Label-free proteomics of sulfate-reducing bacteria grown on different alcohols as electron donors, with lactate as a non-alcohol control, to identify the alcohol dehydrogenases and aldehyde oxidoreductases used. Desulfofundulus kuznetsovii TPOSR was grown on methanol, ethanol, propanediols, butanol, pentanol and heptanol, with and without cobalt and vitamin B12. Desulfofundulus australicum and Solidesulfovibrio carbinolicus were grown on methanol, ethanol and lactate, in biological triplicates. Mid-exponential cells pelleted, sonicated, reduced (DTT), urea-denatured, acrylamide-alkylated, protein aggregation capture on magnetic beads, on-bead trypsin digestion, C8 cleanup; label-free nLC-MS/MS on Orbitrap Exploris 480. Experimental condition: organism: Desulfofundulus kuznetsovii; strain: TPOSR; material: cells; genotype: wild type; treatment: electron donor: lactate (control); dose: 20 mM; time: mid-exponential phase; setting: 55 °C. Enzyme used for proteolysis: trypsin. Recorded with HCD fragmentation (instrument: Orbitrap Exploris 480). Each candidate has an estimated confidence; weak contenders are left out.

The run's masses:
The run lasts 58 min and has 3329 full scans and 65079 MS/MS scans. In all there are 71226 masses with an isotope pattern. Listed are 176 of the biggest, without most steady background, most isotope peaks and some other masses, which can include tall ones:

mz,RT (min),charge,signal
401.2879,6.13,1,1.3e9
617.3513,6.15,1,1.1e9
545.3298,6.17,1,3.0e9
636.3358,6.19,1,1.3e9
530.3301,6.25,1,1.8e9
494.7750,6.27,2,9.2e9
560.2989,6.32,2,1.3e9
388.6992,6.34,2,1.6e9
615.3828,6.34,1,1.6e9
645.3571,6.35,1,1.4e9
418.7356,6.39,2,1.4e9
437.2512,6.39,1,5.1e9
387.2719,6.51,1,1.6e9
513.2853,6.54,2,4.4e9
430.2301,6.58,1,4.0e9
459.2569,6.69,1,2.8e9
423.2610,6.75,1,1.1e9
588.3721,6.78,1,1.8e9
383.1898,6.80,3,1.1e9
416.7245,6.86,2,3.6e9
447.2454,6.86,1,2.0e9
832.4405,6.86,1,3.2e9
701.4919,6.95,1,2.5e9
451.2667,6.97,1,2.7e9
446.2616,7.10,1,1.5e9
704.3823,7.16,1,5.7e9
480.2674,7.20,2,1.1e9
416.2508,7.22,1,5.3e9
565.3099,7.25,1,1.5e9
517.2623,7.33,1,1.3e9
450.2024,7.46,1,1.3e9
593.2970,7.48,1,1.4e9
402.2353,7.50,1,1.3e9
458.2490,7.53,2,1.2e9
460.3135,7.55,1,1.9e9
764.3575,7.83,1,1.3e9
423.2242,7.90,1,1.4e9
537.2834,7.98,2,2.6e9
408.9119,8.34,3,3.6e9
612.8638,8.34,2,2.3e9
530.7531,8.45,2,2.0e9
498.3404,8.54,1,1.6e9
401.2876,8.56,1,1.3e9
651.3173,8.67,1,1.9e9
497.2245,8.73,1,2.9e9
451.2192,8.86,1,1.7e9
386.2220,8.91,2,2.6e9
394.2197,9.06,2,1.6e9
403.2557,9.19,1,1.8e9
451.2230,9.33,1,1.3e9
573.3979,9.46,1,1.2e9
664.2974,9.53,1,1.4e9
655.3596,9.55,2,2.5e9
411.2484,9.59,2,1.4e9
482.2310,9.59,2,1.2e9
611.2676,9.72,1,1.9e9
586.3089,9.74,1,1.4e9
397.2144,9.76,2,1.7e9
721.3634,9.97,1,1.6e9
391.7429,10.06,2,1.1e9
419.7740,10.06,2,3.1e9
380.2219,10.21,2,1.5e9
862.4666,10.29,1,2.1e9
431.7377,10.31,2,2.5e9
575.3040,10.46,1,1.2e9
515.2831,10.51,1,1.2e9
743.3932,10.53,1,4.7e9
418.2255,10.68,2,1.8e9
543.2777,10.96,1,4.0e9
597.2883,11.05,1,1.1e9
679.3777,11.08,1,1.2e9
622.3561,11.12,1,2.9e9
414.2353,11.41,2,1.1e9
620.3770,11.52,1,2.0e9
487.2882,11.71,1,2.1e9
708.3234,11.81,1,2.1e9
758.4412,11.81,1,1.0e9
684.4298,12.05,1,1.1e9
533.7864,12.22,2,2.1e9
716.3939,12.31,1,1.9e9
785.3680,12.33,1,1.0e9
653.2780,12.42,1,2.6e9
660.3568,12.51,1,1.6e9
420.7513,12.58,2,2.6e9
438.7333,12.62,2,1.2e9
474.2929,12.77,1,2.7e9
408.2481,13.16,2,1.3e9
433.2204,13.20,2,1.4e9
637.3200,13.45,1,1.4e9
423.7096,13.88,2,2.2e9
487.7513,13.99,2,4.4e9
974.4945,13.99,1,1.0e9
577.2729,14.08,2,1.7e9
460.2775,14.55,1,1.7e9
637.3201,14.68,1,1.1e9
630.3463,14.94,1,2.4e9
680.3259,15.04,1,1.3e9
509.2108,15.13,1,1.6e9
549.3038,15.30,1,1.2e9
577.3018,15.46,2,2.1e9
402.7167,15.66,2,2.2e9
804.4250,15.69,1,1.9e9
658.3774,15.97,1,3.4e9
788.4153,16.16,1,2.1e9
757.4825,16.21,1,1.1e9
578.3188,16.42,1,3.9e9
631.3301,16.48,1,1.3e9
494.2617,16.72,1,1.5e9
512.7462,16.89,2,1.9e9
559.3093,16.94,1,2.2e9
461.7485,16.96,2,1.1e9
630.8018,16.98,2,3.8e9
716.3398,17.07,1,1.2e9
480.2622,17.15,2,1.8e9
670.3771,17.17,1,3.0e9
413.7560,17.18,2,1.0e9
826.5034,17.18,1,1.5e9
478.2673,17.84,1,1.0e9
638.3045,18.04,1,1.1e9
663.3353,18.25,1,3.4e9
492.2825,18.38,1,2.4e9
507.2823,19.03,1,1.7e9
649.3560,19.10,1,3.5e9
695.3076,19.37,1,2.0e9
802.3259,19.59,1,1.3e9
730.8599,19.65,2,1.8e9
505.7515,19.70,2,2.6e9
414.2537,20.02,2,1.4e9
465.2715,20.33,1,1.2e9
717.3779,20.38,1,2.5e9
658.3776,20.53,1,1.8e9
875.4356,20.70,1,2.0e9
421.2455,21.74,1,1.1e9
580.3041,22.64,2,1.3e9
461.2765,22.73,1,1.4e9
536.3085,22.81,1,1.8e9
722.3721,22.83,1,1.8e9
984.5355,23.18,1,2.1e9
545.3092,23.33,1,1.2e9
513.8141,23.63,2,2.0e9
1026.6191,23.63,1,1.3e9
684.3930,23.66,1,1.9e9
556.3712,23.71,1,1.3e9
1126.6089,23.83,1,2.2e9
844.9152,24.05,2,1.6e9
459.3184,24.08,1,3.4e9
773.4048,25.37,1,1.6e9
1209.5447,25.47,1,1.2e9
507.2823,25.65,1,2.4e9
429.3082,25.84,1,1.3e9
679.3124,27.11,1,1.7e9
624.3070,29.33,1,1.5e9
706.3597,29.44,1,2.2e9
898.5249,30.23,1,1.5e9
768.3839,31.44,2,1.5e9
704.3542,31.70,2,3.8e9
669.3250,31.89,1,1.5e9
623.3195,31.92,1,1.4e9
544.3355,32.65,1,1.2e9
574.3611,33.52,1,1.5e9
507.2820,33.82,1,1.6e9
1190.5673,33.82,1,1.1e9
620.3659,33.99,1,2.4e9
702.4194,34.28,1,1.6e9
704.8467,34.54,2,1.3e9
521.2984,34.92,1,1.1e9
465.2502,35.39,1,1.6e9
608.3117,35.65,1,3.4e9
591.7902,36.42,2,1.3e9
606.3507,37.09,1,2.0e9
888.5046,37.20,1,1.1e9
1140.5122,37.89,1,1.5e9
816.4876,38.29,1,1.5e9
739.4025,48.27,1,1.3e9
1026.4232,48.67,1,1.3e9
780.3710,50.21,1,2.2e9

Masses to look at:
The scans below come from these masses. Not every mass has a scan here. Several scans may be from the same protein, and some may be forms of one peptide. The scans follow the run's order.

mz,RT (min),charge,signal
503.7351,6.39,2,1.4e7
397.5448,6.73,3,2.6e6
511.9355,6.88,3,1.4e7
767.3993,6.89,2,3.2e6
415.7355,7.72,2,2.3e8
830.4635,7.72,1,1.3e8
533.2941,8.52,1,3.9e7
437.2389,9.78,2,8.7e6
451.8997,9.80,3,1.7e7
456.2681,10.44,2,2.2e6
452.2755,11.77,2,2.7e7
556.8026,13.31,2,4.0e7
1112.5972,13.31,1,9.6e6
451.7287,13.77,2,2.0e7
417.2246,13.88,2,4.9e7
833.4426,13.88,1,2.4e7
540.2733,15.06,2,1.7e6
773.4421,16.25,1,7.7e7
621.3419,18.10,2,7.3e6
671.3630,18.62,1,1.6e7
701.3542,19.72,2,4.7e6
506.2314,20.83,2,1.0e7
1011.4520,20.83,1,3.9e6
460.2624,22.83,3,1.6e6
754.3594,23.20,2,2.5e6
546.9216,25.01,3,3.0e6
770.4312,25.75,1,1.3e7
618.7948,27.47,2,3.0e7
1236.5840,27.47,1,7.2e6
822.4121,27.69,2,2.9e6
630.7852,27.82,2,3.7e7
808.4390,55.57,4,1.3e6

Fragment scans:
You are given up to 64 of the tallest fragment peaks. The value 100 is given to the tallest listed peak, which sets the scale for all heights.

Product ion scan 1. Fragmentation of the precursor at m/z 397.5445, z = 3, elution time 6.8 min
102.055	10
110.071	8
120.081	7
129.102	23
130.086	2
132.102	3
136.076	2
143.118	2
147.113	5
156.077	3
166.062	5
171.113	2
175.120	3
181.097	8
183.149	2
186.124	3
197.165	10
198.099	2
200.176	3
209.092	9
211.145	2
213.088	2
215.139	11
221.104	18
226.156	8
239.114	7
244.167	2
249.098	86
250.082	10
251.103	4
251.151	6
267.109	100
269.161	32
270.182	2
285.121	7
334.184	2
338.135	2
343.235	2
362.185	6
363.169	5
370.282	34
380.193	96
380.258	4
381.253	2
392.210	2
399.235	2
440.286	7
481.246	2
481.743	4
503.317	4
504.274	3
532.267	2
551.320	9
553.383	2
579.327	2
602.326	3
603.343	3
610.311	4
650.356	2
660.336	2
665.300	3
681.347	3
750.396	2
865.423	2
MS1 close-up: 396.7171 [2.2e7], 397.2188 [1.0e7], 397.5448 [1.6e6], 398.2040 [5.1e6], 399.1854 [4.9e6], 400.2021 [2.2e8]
Explained peaks:
y1 +K	147.11
y2 +P	244.17
y5 +SDR	602.33
y8++ +PDF	481.25
y1-H2O	129.10
y1-NH3	130.09
y2-H2O	226.16
immonium F	120.08
Possible identities:
* KTPDFSDRPK (55%)

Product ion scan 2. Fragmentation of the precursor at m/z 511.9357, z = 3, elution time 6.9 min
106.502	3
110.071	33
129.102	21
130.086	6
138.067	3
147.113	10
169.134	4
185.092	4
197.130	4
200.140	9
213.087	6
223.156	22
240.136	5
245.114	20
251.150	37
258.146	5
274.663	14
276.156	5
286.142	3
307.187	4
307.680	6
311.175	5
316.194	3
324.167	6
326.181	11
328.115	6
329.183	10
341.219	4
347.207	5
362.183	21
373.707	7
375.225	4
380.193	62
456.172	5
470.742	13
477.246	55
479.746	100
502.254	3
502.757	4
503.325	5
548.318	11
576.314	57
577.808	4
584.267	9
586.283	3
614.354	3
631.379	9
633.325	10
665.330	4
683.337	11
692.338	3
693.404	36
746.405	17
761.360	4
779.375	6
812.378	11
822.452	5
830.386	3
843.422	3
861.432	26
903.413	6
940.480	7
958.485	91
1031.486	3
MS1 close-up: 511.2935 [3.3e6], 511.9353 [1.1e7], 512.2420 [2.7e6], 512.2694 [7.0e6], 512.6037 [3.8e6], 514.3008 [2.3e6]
Explained peaks:
y1 +K	147.11
y2 +E	276.16
y3 +V	375.23
y5 +QK	631.38
y5++	316.19
y6 +D	746.41
y6++	373.71
y7 +D	861.43
y8 +P	958.49
y8++	479.75
y10++ +PV	577.81
b2 +HI	251.15
b3 +E	380.19
b4 +P	477.25
b5 +V	576.31
b9	1031.49
y1-H2O	129.10
y1-NH3	130.09
y2-H2O	258.15
y5-NH3	614.35
y5-H2O++	307.19
y5-NH3++	307.68
y7-H2O	843.42
y8-H2O	940.48
y8-H2O++	470.74
y11-H2O++	633.33
b3-H2O	362.18
a2	223.16
a5	548.32
PV-CO internal	169.13
PD-CO internal	185.09
PV internal	197.13
PD internal	213.09
PDD internal	328.12
PDDQ internal	456.17
PDDQK internal	584.27
PDDQKV internal	683.34
immonium H	110.07
Possible identities:
* HIEPVPDDQKVEK (99%)

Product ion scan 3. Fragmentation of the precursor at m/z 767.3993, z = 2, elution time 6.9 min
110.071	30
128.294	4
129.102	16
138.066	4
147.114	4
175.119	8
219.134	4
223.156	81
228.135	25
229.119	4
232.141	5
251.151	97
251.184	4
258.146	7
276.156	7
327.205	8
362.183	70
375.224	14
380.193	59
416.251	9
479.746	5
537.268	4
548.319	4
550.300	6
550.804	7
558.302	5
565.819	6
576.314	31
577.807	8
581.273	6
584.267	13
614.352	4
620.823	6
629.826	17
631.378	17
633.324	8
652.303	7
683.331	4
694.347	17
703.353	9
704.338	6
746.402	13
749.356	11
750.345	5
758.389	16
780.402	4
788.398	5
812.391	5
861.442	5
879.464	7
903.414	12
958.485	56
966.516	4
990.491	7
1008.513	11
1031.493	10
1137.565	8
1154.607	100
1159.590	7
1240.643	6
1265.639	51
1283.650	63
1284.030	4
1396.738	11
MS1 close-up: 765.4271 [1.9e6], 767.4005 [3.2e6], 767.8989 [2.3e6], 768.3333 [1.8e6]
Same neutral mass as scan 2, in a different charge state and at about the same time. Recurring here: scan 2's y1, y2, y3, y5, y6, y8, y8++ and y10++.
Explained peaks:
y1 +K	147.11
y2 +E	276.16
y3 +V	375.22
y5 +QK	631.38
y6 +D	746.40
y8 +PD	958.49
y8++	479.75
y10 +PV	1154.61
y10++	577.81
y11 +E	1283.65
y12 +I	1396.74
b2 +HI	251.15
b3 +E	380.19
b5 +PV	576.31
b7 +PD	788.40
b8 +D	903.41
b11++ +QKV	629.83
b12++ +E	694.35
y1-H2O	129.10
y2-H2O	258.15
y5-NH3	614.35
y11-H2O	1265.64
y11-H2O++	633.32
b3-H2O	362.18
b5-H2O	558.30
b11-H2O	1240.64
b11-H2O++	620.82
a2	223.16
a5	548.32
parent-H2O++	758.39
VE internal	229.12
PDDQK internal	584.27
immonium H	110.07
Possible identities:
* HIEPVPDDQKVEK (99%)

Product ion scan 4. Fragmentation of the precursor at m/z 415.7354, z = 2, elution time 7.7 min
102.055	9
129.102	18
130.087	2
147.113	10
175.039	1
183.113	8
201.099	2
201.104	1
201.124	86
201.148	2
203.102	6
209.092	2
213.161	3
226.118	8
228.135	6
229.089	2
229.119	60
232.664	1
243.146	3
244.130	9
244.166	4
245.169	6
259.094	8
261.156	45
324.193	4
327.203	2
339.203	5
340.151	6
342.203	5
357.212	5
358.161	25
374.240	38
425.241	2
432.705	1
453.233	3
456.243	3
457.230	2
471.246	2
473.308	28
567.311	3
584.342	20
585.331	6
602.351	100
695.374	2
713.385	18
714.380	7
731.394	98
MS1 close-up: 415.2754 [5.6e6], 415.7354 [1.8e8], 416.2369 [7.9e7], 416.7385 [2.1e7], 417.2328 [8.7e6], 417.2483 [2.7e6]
Explained peaks:
y1 +K	147.11
y2 +N	261.16
y3 +L	374.24
y4 +V	473.31
y5 +E	602.35
y6 +E	731.39
b2 +VE	229.12
b3 +E	358.16
b4 +V	457.23
y1-H2O	129.10
y1-NH3	130.09
y2-H2O	243.15
y2-NH3	244.13
y3-NH3	357.21
y5-H2O	584.34
y5-NH3	585.33
y6-H2O	713.39
b3-H2O	340.15
a2	201.12
VL internal	213.16
LN internal	228.14
EE internal	259.09
EVL-H2O internal	324.19
VLN internal	327.20
EVL internal	342.20
EVLN internal	456.24
EEVL internal	471.25
immonium E	102.06
Possible identities:
* VEEVLNK (95%)

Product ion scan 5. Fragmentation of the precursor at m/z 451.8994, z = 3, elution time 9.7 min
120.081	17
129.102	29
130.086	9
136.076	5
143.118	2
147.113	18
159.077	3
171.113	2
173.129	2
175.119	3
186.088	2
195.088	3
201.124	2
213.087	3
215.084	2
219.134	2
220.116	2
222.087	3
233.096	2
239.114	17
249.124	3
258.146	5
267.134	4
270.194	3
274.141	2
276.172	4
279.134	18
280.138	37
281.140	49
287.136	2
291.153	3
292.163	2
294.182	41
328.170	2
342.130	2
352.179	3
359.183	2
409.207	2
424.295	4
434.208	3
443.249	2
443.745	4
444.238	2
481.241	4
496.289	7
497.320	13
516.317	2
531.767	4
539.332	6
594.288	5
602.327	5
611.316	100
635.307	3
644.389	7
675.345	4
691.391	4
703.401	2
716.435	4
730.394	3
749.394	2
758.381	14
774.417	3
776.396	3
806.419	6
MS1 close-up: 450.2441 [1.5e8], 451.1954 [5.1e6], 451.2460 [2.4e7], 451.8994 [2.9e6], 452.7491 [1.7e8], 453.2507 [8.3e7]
Explained peaks:
y1 +K	147.11
y5	602.33
y6 +F	749.39
y8++ +PD	481.24
y9++ +T	531.77
b2 +YK	292.16
y1-H2O	129.10
y1-NH3	130.09
immonium F	120.08
immonium Y	136.08
Possible identities:
* YKTPDFSDRPK (80%)

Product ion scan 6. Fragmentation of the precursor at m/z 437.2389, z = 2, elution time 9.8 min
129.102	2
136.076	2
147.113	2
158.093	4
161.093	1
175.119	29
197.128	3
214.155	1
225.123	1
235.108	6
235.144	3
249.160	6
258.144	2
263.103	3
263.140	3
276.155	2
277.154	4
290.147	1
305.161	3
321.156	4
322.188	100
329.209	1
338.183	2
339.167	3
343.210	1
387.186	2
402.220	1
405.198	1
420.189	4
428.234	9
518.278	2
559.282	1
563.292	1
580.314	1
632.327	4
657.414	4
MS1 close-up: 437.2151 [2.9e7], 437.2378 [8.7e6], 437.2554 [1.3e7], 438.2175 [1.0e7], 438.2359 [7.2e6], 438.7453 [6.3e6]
Explained peaks:
y1 +K	147.11
y2 +E	276.16
y3 +E	405.20
y4 +L	518.28
y5 +N	632.33
y1-H2O	129.10
y2-H2O	258.14
y3-H2O	387.19
b2-NH3	225.12
b3-H2O	338.18
b3-NH3	339.17
b5-H2O	580.31
a2	214.16
parent-H2O++	428.23
Possible identities:
* QLNLEEK (95%)

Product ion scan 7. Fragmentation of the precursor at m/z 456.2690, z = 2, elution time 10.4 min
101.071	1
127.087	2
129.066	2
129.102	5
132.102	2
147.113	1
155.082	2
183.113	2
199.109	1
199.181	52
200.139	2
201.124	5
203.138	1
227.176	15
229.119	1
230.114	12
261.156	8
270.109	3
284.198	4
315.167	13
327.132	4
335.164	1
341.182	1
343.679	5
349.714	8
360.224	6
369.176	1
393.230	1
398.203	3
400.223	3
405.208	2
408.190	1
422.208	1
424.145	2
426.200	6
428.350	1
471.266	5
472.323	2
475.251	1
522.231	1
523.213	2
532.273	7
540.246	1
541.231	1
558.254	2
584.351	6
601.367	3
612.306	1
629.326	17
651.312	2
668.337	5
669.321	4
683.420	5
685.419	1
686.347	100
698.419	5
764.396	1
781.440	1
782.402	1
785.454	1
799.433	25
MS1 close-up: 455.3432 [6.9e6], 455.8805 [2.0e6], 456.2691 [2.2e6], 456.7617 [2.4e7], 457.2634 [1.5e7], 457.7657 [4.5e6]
Explained peaks:
y4	471.27
y5 +L	584.35
y6 +V	683.42
b2 +EV	229.12
a2	201.12
immonium Q	101.07
Possible identities:
* EVVLAQPR (65%)

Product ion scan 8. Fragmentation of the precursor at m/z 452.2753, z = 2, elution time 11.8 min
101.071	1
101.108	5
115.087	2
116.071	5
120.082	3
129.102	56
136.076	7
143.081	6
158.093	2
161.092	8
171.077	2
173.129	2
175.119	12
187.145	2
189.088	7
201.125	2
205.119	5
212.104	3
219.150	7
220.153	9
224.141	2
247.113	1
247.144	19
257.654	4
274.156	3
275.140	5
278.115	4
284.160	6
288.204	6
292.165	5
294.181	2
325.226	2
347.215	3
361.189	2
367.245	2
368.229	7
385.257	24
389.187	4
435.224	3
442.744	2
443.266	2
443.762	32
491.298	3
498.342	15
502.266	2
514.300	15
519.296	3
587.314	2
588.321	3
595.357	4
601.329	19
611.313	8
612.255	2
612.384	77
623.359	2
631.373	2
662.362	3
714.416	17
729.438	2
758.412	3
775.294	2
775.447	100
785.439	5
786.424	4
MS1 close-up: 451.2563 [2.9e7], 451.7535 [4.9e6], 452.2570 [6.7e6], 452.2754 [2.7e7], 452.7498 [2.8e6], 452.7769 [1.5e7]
Explained peaks:
y1 +R	175.12
y2 +I	288.20
y3 +P	385.26
y4 +L	498.34
y5 +N	612.38
y6 +Y	775.45
b2 +KY	292.17
b4 +NL	519.30
b6 +PI	729.44
y1-NH3	158.09
y3-H2O	367.25
y3-NH3	368.23
y5-NH3	595.36
b2-H2O	274.16
b2-NH3	275.14
b3-NH3	389.19
b4-NH3	502.27
a1	101.11
a4	491.30
parent-H2O++	443.27
parent-NH3++	443.76
YN internal	278.12
immonium Y	136.08
Possible identities:
* KYNLPIR (98%)

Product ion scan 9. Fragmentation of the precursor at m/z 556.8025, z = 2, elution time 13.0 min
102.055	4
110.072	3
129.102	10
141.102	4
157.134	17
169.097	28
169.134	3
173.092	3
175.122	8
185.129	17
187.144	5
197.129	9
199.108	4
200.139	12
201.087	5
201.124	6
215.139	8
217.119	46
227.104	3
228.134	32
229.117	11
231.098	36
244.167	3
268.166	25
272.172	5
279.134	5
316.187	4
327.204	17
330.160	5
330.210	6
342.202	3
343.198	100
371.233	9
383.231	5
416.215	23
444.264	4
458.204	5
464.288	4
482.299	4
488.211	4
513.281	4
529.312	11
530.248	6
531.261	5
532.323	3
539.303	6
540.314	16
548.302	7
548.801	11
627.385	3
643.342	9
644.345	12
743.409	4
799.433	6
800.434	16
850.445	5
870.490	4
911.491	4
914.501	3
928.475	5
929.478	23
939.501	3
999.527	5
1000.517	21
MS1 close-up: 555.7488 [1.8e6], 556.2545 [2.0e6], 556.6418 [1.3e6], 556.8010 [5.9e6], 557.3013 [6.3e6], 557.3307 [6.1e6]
Explained peaks:
y4	416.22
y6 +LN	643.34
y8 +GV	799.43
y9 +E	928.48
b2 +IA	185.13
y1-H2O	129.10
a2	157.13
immonium E	102.06
Possible identities:
* IAEGVLNPGDK (90%)

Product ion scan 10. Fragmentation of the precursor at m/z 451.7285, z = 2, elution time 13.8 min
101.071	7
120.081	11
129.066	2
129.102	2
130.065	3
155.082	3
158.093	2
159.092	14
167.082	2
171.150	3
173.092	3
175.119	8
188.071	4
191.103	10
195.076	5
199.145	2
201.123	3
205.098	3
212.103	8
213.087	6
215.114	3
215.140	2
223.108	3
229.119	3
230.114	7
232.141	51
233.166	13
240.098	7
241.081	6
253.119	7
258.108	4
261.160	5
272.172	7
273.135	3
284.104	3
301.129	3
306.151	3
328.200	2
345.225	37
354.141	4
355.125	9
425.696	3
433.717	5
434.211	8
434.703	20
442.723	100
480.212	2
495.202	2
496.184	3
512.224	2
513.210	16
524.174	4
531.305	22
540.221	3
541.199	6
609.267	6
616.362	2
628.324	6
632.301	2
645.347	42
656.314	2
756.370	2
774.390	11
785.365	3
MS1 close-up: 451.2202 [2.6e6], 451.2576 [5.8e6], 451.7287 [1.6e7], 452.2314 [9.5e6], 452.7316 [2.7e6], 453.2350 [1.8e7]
Explained peaks:
y1 +R	175.12
y2 +G	232.14
y3 +I	345.23
y4 +W	531.31
y5 +N	645.35
y6 +E	774.39
b2 +QE	258.11
y1-NH3	158.09
y2-NH3	215.11
y3-NH3	328.20
y5-NH3	628.32
b2-H2O	240.10
b2-NH3	241.08
b3-H2O	354.14
b3-NH3	355.13
b4-H2O	540.22
a1	101.07
a2	230.11
parent-H2O++	442.72
NW-CO internal	273.14
NW internal	301.13
immonium W	159.09
Possible identities:
* QENWIGR (99%)

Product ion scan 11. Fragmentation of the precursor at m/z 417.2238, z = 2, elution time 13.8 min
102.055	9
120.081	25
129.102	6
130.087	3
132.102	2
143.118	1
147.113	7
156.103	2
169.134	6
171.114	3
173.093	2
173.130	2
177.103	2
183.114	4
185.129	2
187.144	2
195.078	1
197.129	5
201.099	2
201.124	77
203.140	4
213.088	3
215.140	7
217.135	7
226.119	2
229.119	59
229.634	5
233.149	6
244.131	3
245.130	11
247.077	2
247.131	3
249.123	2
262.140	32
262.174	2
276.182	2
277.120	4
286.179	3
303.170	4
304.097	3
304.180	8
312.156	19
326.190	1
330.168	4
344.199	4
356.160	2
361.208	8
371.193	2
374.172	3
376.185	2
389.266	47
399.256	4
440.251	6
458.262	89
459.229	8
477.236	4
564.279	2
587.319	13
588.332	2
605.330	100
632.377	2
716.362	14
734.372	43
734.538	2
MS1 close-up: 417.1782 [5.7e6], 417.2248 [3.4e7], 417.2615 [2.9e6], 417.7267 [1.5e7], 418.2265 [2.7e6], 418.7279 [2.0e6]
Explained peaks:
y1 +K	147.11
y2 +D	262.14
y3 +V	361.21
y4 +P	458.26
y4++	229.63
y5 +F	605.33
y5++	303.17
y6 +E	734.37
b2 +VE	229.12
b3 +F	376.19
y1-H2O	129.10
y1-NH3	130.09
y2-H2O	244.13
y4-H2O	440.25
y5-H2O	587.32
y6-H2O	716.36
a2	201.12
PV-CO internal	169.13
PV internal	197.13
FP-CO internal	217.14
FP internal	245.13
EF-CO internal	249.12
EF internal	277.12
PVD internal	312.16
FPV internal	344.20
EFP-H2O internal	356.16
EFP internal	374.17
immonium E	102.06
immonium F	120.08
Possible identities:
* VEFPVDK (99%)

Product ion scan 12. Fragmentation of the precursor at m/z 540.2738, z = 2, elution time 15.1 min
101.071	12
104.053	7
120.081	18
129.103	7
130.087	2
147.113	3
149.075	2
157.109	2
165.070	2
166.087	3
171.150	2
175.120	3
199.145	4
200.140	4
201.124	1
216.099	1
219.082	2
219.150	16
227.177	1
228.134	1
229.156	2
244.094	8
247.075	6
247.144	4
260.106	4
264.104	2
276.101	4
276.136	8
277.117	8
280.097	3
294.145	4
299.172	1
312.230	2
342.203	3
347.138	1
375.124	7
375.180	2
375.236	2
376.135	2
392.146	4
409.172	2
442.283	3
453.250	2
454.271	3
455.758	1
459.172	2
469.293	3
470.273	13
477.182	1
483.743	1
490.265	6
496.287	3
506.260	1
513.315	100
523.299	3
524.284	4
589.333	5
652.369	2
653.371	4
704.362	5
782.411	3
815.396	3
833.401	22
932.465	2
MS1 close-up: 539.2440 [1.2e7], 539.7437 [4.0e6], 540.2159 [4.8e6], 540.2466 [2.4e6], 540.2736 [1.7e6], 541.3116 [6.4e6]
Explained peaks:
y1 +R	175.12
y3 +VT	375.24
y4 +D	490.27
y5 +V	589.33
y6 +D	704.36
y7 +E	833.40
y8 +V	932.47
b2 +FV	247.14
y1-H2O	157.11
y7-H2O	815.40
a2	219.15
EDVD internal	459.17
immonium F	120.08
Possible identities:
* FVEDVDVTR (98%)

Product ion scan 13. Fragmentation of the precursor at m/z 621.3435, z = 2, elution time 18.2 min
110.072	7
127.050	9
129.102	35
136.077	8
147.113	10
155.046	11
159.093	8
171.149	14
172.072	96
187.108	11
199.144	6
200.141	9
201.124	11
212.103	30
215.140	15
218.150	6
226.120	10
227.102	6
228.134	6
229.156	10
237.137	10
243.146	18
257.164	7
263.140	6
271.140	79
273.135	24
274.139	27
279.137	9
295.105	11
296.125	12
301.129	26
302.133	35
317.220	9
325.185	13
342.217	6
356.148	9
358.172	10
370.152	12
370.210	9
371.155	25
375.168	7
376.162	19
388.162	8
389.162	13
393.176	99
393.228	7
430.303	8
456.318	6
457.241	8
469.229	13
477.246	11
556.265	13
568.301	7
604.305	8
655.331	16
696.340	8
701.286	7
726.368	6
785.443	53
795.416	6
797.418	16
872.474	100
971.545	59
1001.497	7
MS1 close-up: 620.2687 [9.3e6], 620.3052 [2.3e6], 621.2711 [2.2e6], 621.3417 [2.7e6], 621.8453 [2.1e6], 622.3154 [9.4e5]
Explained peaks:
y1 +K	147.11
y2 +A	218.15
y3 +V	317.22
y4 +I	430.30
y7 +PEE	785.44
y7++	393.23
y8 +S	872.47
y9 +V	971.55
b2 +GN	172.07
b3 +V	271.14
b4 +V	370.21
b5 +S	457.24
y1-H2O	129.10
y2-H2O	200.14
y2-NH3	201.12
b2-NH3	155.05
a3	243.15
a4	342.22
VV-CO internal	171.15
VS internal	187.11
VV internal	199.14
PE internal	227.10
PEE internal	356.15
PEEI internal	469.23
PEEIV internal	568.30
Possible identities:
* GNVVSPEEIVAK (99%)

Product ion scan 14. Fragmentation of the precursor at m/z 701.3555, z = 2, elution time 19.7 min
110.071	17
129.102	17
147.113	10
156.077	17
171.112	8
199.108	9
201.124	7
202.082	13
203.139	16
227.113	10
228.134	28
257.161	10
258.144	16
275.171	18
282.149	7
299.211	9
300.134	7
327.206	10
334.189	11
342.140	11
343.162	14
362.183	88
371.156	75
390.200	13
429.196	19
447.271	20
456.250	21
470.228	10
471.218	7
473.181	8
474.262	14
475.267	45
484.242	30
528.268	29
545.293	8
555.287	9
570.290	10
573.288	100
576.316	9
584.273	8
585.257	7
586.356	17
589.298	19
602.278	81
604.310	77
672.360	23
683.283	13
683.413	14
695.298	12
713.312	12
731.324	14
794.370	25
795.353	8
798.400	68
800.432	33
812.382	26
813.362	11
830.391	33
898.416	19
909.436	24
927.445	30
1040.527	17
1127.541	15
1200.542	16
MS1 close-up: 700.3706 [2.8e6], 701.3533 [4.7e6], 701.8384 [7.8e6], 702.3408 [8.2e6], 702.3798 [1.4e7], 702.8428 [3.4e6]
Explained peaks:
y1 +K	147.11
y2 +Q	275.17
y3 +D	390.20
y5 +PD	602.28
y7 +PV	798.40
y8 +E	927.45
y9 +I	1040.53
y10++ +H	589.30
b3 +(pyro)-QIH	362.18
b4 +I	475.27
b5 +E	604.31
b7 +PV	800.43
b10 +PDD	1127.54
y1-H2O	129.10
y2-H2O	257.16
y2-NH3	258.14
y5-H2O	584.27
y5-NH3	585.26
y8-H2O	909.44
a3	334.19
a4	447.27
a5	576.32
immonium H	110.07
Possible identities:
* (pyro)-QIHIEPVPDDQK (99%)

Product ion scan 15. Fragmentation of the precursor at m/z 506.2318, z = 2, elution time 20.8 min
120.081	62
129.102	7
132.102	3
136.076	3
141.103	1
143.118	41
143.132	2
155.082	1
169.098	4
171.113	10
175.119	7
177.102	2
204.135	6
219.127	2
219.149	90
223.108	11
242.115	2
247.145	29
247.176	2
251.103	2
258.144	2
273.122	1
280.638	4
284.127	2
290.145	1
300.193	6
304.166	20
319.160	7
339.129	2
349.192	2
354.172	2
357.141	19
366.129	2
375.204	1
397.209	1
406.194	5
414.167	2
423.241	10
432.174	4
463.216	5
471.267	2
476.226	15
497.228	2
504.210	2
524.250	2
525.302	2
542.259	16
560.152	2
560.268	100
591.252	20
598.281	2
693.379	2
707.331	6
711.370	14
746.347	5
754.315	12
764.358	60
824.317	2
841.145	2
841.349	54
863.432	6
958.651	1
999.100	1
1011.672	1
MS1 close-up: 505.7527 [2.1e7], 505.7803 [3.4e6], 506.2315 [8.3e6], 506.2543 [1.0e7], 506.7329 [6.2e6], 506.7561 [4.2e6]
Explained peaks:
y1 +R	175.12
y2 +D	290.15
y3 +W	476.23
y4 +D	591.25
y5 +Y	754.32
y6 +S	841.35
b2 +GI	171.11
b3 +S	258.14
y2-NH3	273.12
y6-NH3	824.32
a2	143.12
parent-H2O++	497.23
SYD internal	366.13
immonium Y	136.08
Possible identities:
* GISYDWDR (99%)

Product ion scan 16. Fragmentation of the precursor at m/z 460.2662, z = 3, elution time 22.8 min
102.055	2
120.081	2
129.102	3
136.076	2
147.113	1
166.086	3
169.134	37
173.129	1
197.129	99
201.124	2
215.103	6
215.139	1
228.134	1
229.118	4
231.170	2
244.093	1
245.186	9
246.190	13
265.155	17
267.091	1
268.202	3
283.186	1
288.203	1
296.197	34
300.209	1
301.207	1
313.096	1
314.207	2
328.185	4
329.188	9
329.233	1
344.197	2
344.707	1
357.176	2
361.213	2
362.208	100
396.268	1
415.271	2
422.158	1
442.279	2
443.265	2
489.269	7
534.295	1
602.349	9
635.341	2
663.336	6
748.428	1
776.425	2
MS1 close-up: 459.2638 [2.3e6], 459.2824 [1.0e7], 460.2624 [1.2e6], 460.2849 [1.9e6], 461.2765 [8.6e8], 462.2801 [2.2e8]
Explained peaks:
y1 +K	147.11
y4 +DQV	489.27
y5 +I	602.35
b4	534.30
b5 +E	663.34
b6 +I	776.43
y1-H2O	129.10
a5	635.34
a6	748.43
immonium E	102.06
immonium Y	136.08
Possible identities:
* KIYEEIIDQVK as its M+1 isotope (55%)

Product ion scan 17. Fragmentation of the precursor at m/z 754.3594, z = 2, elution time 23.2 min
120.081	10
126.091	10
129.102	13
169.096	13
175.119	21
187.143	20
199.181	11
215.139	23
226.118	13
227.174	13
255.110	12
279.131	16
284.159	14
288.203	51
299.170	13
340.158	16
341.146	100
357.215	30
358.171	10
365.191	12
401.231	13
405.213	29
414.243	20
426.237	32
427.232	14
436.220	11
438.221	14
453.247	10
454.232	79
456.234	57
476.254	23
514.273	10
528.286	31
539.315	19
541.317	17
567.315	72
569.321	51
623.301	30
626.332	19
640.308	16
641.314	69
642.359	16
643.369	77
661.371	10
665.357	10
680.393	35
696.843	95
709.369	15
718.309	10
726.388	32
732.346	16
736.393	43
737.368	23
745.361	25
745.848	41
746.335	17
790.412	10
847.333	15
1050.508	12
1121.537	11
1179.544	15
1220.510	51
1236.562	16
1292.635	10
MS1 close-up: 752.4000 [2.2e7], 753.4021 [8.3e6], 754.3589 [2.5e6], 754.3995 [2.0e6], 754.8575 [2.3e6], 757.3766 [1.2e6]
Explained peaks:
y1 +R	175.12
y2 +L	288.20
y5 +LME	661.37
y6 +E	790.41
y9 +TTE	1121.54
y10 +D	1236.56
y11++ +R	696.84
b6	718.31
b7 +E	847.33
b10 +LME	1220.51
y5-H2O	643.37
b2-NH3	255.11
parent-H2O++	745.36
parent-NH3++	745.85
Possible identities:
* DRDTTEELMELR (99%)

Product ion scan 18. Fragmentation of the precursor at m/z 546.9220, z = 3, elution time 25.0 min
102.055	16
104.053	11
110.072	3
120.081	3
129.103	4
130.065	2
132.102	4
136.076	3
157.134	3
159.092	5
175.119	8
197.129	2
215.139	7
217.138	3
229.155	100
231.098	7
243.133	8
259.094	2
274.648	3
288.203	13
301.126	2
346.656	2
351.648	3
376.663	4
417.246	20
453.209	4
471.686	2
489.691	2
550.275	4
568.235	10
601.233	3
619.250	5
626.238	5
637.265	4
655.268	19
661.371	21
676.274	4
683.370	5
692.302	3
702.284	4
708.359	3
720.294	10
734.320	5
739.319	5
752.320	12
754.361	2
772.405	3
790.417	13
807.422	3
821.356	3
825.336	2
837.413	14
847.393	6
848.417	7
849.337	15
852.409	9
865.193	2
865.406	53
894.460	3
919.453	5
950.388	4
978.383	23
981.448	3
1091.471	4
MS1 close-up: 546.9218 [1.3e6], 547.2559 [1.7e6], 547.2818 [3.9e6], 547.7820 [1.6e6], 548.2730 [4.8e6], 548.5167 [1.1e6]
Against scan 17, this peptide measures about 131.04 Da heavier. The peaks in common include scan 17's y1, y2, y5 and y6. Shifted by that mass: that scan's b6 to 849.34 (b7 here), b7 to 978.38 (b8 here).
Explained peaks:
y1 +R	175.12
y2 +L	288.20
y3 +E	417.25
y4++ +M	274.65
y5 +L	661.37
y6 +E	790.42
y7 +E	919.45
y12++	754.36
b5	619.25
b6 +T	720.29
b7 +E	849.34
b8 +E	978.38
b8++	489.69
b9 +L	1091.47
b11++ +ME	676.27
y6-H2O	772.41
b5-H2O	601.23
b5-H2O++	301.13
b6-H2O	702.28
b6-H2O++	351.65
a6	692.30
a8	950.39
immonium E	102.06
immonium M	104.05
Possible identities:
* MDRDTTEELMELR (99%)

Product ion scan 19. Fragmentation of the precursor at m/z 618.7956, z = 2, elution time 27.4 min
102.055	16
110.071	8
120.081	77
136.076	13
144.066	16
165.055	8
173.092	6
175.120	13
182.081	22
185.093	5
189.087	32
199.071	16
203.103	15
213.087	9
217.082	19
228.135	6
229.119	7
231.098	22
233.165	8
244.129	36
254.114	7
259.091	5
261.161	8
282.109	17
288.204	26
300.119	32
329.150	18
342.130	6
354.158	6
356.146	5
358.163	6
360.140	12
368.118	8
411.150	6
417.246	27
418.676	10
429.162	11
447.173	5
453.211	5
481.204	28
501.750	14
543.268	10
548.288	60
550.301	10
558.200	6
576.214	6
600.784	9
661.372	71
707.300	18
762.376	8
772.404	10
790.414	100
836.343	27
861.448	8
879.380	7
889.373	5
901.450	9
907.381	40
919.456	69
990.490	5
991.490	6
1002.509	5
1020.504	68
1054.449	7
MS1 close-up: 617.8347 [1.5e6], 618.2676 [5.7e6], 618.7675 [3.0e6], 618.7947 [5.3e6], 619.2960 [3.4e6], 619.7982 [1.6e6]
Against scan 17, this peptide measures about 271.13 Da lighter. Recurring here: that scan's y1, y2, y5 and y6. Shifted by that mass: that scan's b6 to 447.17 (b4 here), b7 to 576.21 (b5 here).
Explained peaks:
y1 +R	175.12
y2 +L	288.20
y3 +E	417.25
y4 +M	548.29
y5 +L	661.37
y6 +E	790.41
y7 +E	919.46
y8 +T	1020.50
b2 +DT	217.08
b4 +TE	447.17
b5 +E	576.21
y6-H2O	772.40
y7-H2O	901.45
y8-H2O++	501.75
b2-H2O	199.07
b3-H2O	300.12
b4-H2O	429.16
b5-H2O	558.20
a2	189.09
TT-H2O internal	185.09
TT internal	203.10
TE-H2O internal	213.09
TE internal	231.10
EE internal	259.09
TEE-H2O internal	342.13
TEE internal	360.14
immonium E	102.06
Possible identities:
* DTTEELMELR (99%)

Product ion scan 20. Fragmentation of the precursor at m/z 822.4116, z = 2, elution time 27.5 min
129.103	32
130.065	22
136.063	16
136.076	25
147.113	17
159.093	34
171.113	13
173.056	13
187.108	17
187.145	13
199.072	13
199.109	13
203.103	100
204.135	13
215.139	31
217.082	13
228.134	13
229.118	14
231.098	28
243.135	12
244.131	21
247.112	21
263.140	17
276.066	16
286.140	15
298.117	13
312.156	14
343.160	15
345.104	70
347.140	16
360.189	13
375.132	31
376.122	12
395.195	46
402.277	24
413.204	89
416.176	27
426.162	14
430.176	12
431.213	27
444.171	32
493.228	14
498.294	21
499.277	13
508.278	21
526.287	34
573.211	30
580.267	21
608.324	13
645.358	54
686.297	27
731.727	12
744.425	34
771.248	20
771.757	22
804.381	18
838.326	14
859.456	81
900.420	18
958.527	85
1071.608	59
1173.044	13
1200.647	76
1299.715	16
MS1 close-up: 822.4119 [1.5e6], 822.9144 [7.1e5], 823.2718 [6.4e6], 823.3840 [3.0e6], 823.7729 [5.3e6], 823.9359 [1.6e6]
Explained peaks:
y1 +K	147.11
y4 +GVV	402.28
y7 +GAD	645.36
y8 +V	744.43
y9 +D	859.46
y10 +V	958.53
y11 +L	1071.61
y12 +E	1200.65
y13 +V	1299.72
b2 +DG	173.06
b4 +GD	345.10
b5 +V	444.17
b6 +E	573.21
b7 +L	686.30
y1-H2O	129.10
b5-H2O	426.16
a5	416.18
VGA internal	228.13
DVGA internal	343.16
Possible identities:
* DGGDVELVDVGADGVVK (99%)

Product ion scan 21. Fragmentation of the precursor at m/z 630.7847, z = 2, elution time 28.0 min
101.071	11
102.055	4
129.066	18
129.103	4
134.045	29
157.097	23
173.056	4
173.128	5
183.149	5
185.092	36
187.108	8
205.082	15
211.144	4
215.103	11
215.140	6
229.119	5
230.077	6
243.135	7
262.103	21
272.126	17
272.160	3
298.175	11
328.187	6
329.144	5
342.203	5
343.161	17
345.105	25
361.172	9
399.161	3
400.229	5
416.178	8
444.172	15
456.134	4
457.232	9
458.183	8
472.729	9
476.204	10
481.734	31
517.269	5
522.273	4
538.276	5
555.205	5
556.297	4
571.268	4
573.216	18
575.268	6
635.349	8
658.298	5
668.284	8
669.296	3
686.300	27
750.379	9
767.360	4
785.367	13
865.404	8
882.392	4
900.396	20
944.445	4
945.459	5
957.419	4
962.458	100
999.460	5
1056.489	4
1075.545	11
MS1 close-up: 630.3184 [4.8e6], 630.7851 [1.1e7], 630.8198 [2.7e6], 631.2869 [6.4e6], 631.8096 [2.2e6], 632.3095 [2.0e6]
Relative to scan 20, this peptide measures about 383.25 Da lighter. The peaks in common include that scan's b2, b4, b5, b6 and b7. Moved by the same mass: scan 20's y7 to 262.10 (y3 here), y8 to 361.17 (y4 here), y9 to 476.20 (y5 here), y10 to 575.27 (y6 here).
Explained peaks:
y1 +D	134.05
y2 +A	205.08
y3 +G	262.10
y4 +V	361.17
y5 +D	476.20
y6 +V	575.27
b2 +DG	173.06
b3 +G	230.08
b4 +D	345.11
b5 +V	444.17
b6 +E	573.22
b7 +L	686.30
b8 +V	785.37
b9 +D	900.40
b10 +V	999.46
b11 +G	1056.49
y4-H2O	343.16
b6-H2O	555.21
b7-H2O	668.28
b8-H2O	767.36
b9-H2O	882.39
a5	416.18
GDV internal	272.13
LVD internal	328.19
GGDV internal	329.14
VEL internal	342.20
DVEL internal	457.23
immonium E	102.06
Possible identities:
* DGGDVELVDVGAD (99%)

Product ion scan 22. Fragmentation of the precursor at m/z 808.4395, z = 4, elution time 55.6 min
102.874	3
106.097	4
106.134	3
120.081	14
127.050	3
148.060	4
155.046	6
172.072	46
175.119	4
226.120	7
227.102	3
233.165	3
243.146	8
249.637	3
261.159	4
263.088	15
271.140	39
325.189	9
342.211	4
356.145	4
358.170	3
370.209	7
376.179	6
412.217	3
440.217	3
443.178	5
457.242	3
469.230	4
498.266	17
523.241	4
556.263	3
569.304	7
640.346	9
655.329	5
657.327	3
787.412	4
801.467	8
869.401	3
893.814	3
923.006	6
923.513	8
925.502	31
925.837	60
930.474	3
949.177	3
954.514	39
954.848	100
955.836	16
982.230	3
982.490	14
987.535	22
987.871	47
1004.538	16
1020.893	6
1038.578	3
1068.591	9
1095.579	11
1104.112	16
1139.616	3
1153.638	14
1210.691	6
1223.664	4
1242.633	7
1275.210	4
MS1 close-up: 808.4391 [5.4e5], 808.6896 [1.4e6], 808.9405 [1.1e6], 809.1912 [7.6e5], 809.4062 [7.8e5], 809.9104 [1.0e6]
Relative to scan 13, this peptide measures about 1989.06 Da heavier. Shared peaks include that scan's b2, b3, b4 and b5.
Explained peaks:
y1 +R	175.12
y4 +PPE	498.27
y4++	249.64
y5 +A	569.30
y6 +A	640.35
y7 +F	787.41
y14++	801.47
y17++ +GAD	923.01
y18++ +Y	1004.54
y19++ +K	1068.59
y20++ +A	1104.11
y21++ +V	1153.64
y25+++	925.50
y26+++ +S	954.51
y27+++ +V	987.54
b2 +GN	172.07
b3 +V	271.14
b4 +V	370.21
b5 +S	457.24
b11	1095.58
b12 +K	1223.66
b2-NH3	155.05
b5-NH3	440.22
a3	243.15
a4	342.21
PE internal	227.10
LF-CO internal	233.17
LF internal	261.16
PEE internal	356.15
SPEE internal	443.18
PEEI internal	469.23
immonium F	120.08
y17++ iso1	923.51
y25+++ iso1	925.84
y26+++ iso1	954.85
y27+++ iso1	987.87
Possible identities:
* GNVVSPEEIVAKYGADTARLFILFAAPPER (99%)

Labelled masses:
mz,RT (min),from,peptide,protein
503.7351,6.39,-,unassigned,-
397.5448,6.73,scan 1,KTPDFSDRPK (uncertain),"leuS, if the peptide is right"
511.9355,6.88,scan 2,HIEPVPDDQKVEK,a variant or close relative of Fe-S oxidoreductase (A0A1M6DAP5)
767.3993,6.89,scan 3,HIEPVPDDQKVEK,a variant or close relative of Fe-S oxidoreductase (A0A1M6DAP5)
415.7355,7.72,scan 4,VEEVLNK,NifU-like domain-containing protein (A0A1M6IIW1)
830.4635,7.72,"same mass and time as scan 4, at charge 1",VEEVLNK,NifU-like domain-containing protein (A0A1M6IIW1)
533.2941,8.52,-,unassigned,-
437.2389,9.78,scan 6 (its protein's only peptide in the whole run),QLNLEEK,Histidine triad (HIT) family protein (A0A1M4T118) (rests on one peptide)
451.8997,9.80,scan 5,YKTPDFSDRPK (uncertain),"leuS, if the peptide is right"
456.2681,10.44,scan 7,EVVLAQPR (uncertain),"leuS, if the peptide is right"
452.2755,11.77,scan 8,KYNLPIR,leuS
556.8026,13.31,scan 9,IAEGVLNPGDK,"Transcriptional regulator, GntR family (A0A1M6E072)"
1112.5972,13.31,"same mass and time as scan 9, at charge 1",IAEGVLNPGDK,"Transcriptional regulator, GntR family (A0A1M6E072)"
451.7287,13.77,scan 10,QENWIGR,leuS
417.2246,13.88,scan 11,VEFPVDK,Fe-S oxidoreductase (A0A1M6DAP5)
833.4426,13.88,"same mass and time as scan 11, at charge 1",VEFPVDK,Fe-S oxidoreductase (A0A1M6DAP5)
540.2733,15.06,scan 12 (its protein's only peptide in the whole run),FVEDVDVTR,Quaternary amine transport ATP-binding protein (A0A1M5D5S6) (rests on one peptide)
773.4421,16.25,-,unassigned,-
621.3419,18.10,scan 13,GNVVSPEEIVAK,leuS
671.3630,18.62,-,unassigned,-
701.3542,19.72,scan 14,(pyro)-QIHIEPVPDDQK,Fe-S oxidoreductase (A0A1M6DAP5)
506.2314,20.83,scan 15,GISYDWDR,leuS
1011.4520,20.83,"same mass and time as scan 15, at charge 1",GISYDWDR,leuS
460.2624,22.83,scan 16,KIYEEIIDQVK as its M+1 isotope (uncertain),"Transcriptional regulator, GntR family (A0A1M6E072), if the peptide is right"
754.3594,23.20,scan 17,DRDTTEELMELR,"Transcriptional regulator, GntR family (A0A1M6E072)"
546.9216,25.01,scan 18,MDRDTTEELMELR,"Transcriptional regulator, GntR family (A0A1M6E072)"
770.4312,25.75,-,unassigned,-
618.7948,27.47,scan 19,DTTEELMELR,"Transcriptional regulator, GntR family (A0A1M6E072)"
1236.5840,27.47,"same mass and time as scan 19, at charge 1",DTTEELMELR,"Transcriptional regulator, GntR family (A0A1M6E072)"
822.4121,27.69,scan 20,DGGDVELVDVGADGVVK,NifU-like domain-containing protein (A0A1M6IIW1)
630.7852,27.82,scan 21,DGGDVELVDVGAD,NifU-like domain-containing protein (A0A1M6IIW1)
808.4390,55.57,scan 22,GNVVSPEEIVAKYGADTARLFILFAAPPER,leuS

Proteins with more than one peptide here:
- Scans 2, 3, 11 and 14: 3 peptides of Fe-S oxidoreductase (SAMN02745219_00879, A0A1M6DAP5, Desulfofundulus thermosubterraneus) or of its close relatives.
- Scans 4, 20 and 21: 3 peptides of NifU-like domain-containing protein (SAMN02745219_02344, A0A1M6IIW1, Desulfofundulus thermosubterraneus). These scans cover residues 5-11 and 19-35 of its 44 residues.
- Scans 8, 10, 13, 15 and 22: 5 peptides of Leucine--tRNA ligase (leuS, A0A1M6FH36, Desulfofundulus thermosubterraneus). These scans cover residues 166-173, 270-276, 404-410 and 638-667 of its 876 residues. Scans 1, 5 and 7 may belong here too.
- Scans 9, 17, 18 and 19: 4 peptides of Transcriptional regulator, GntR family (SAMN02745219_01077, A0A1M6E072, Desulfofundulus thermosubterraneus). These scans cover residues 25-35 and 94-106 of its 234 residues. Scan 16 may belong here too.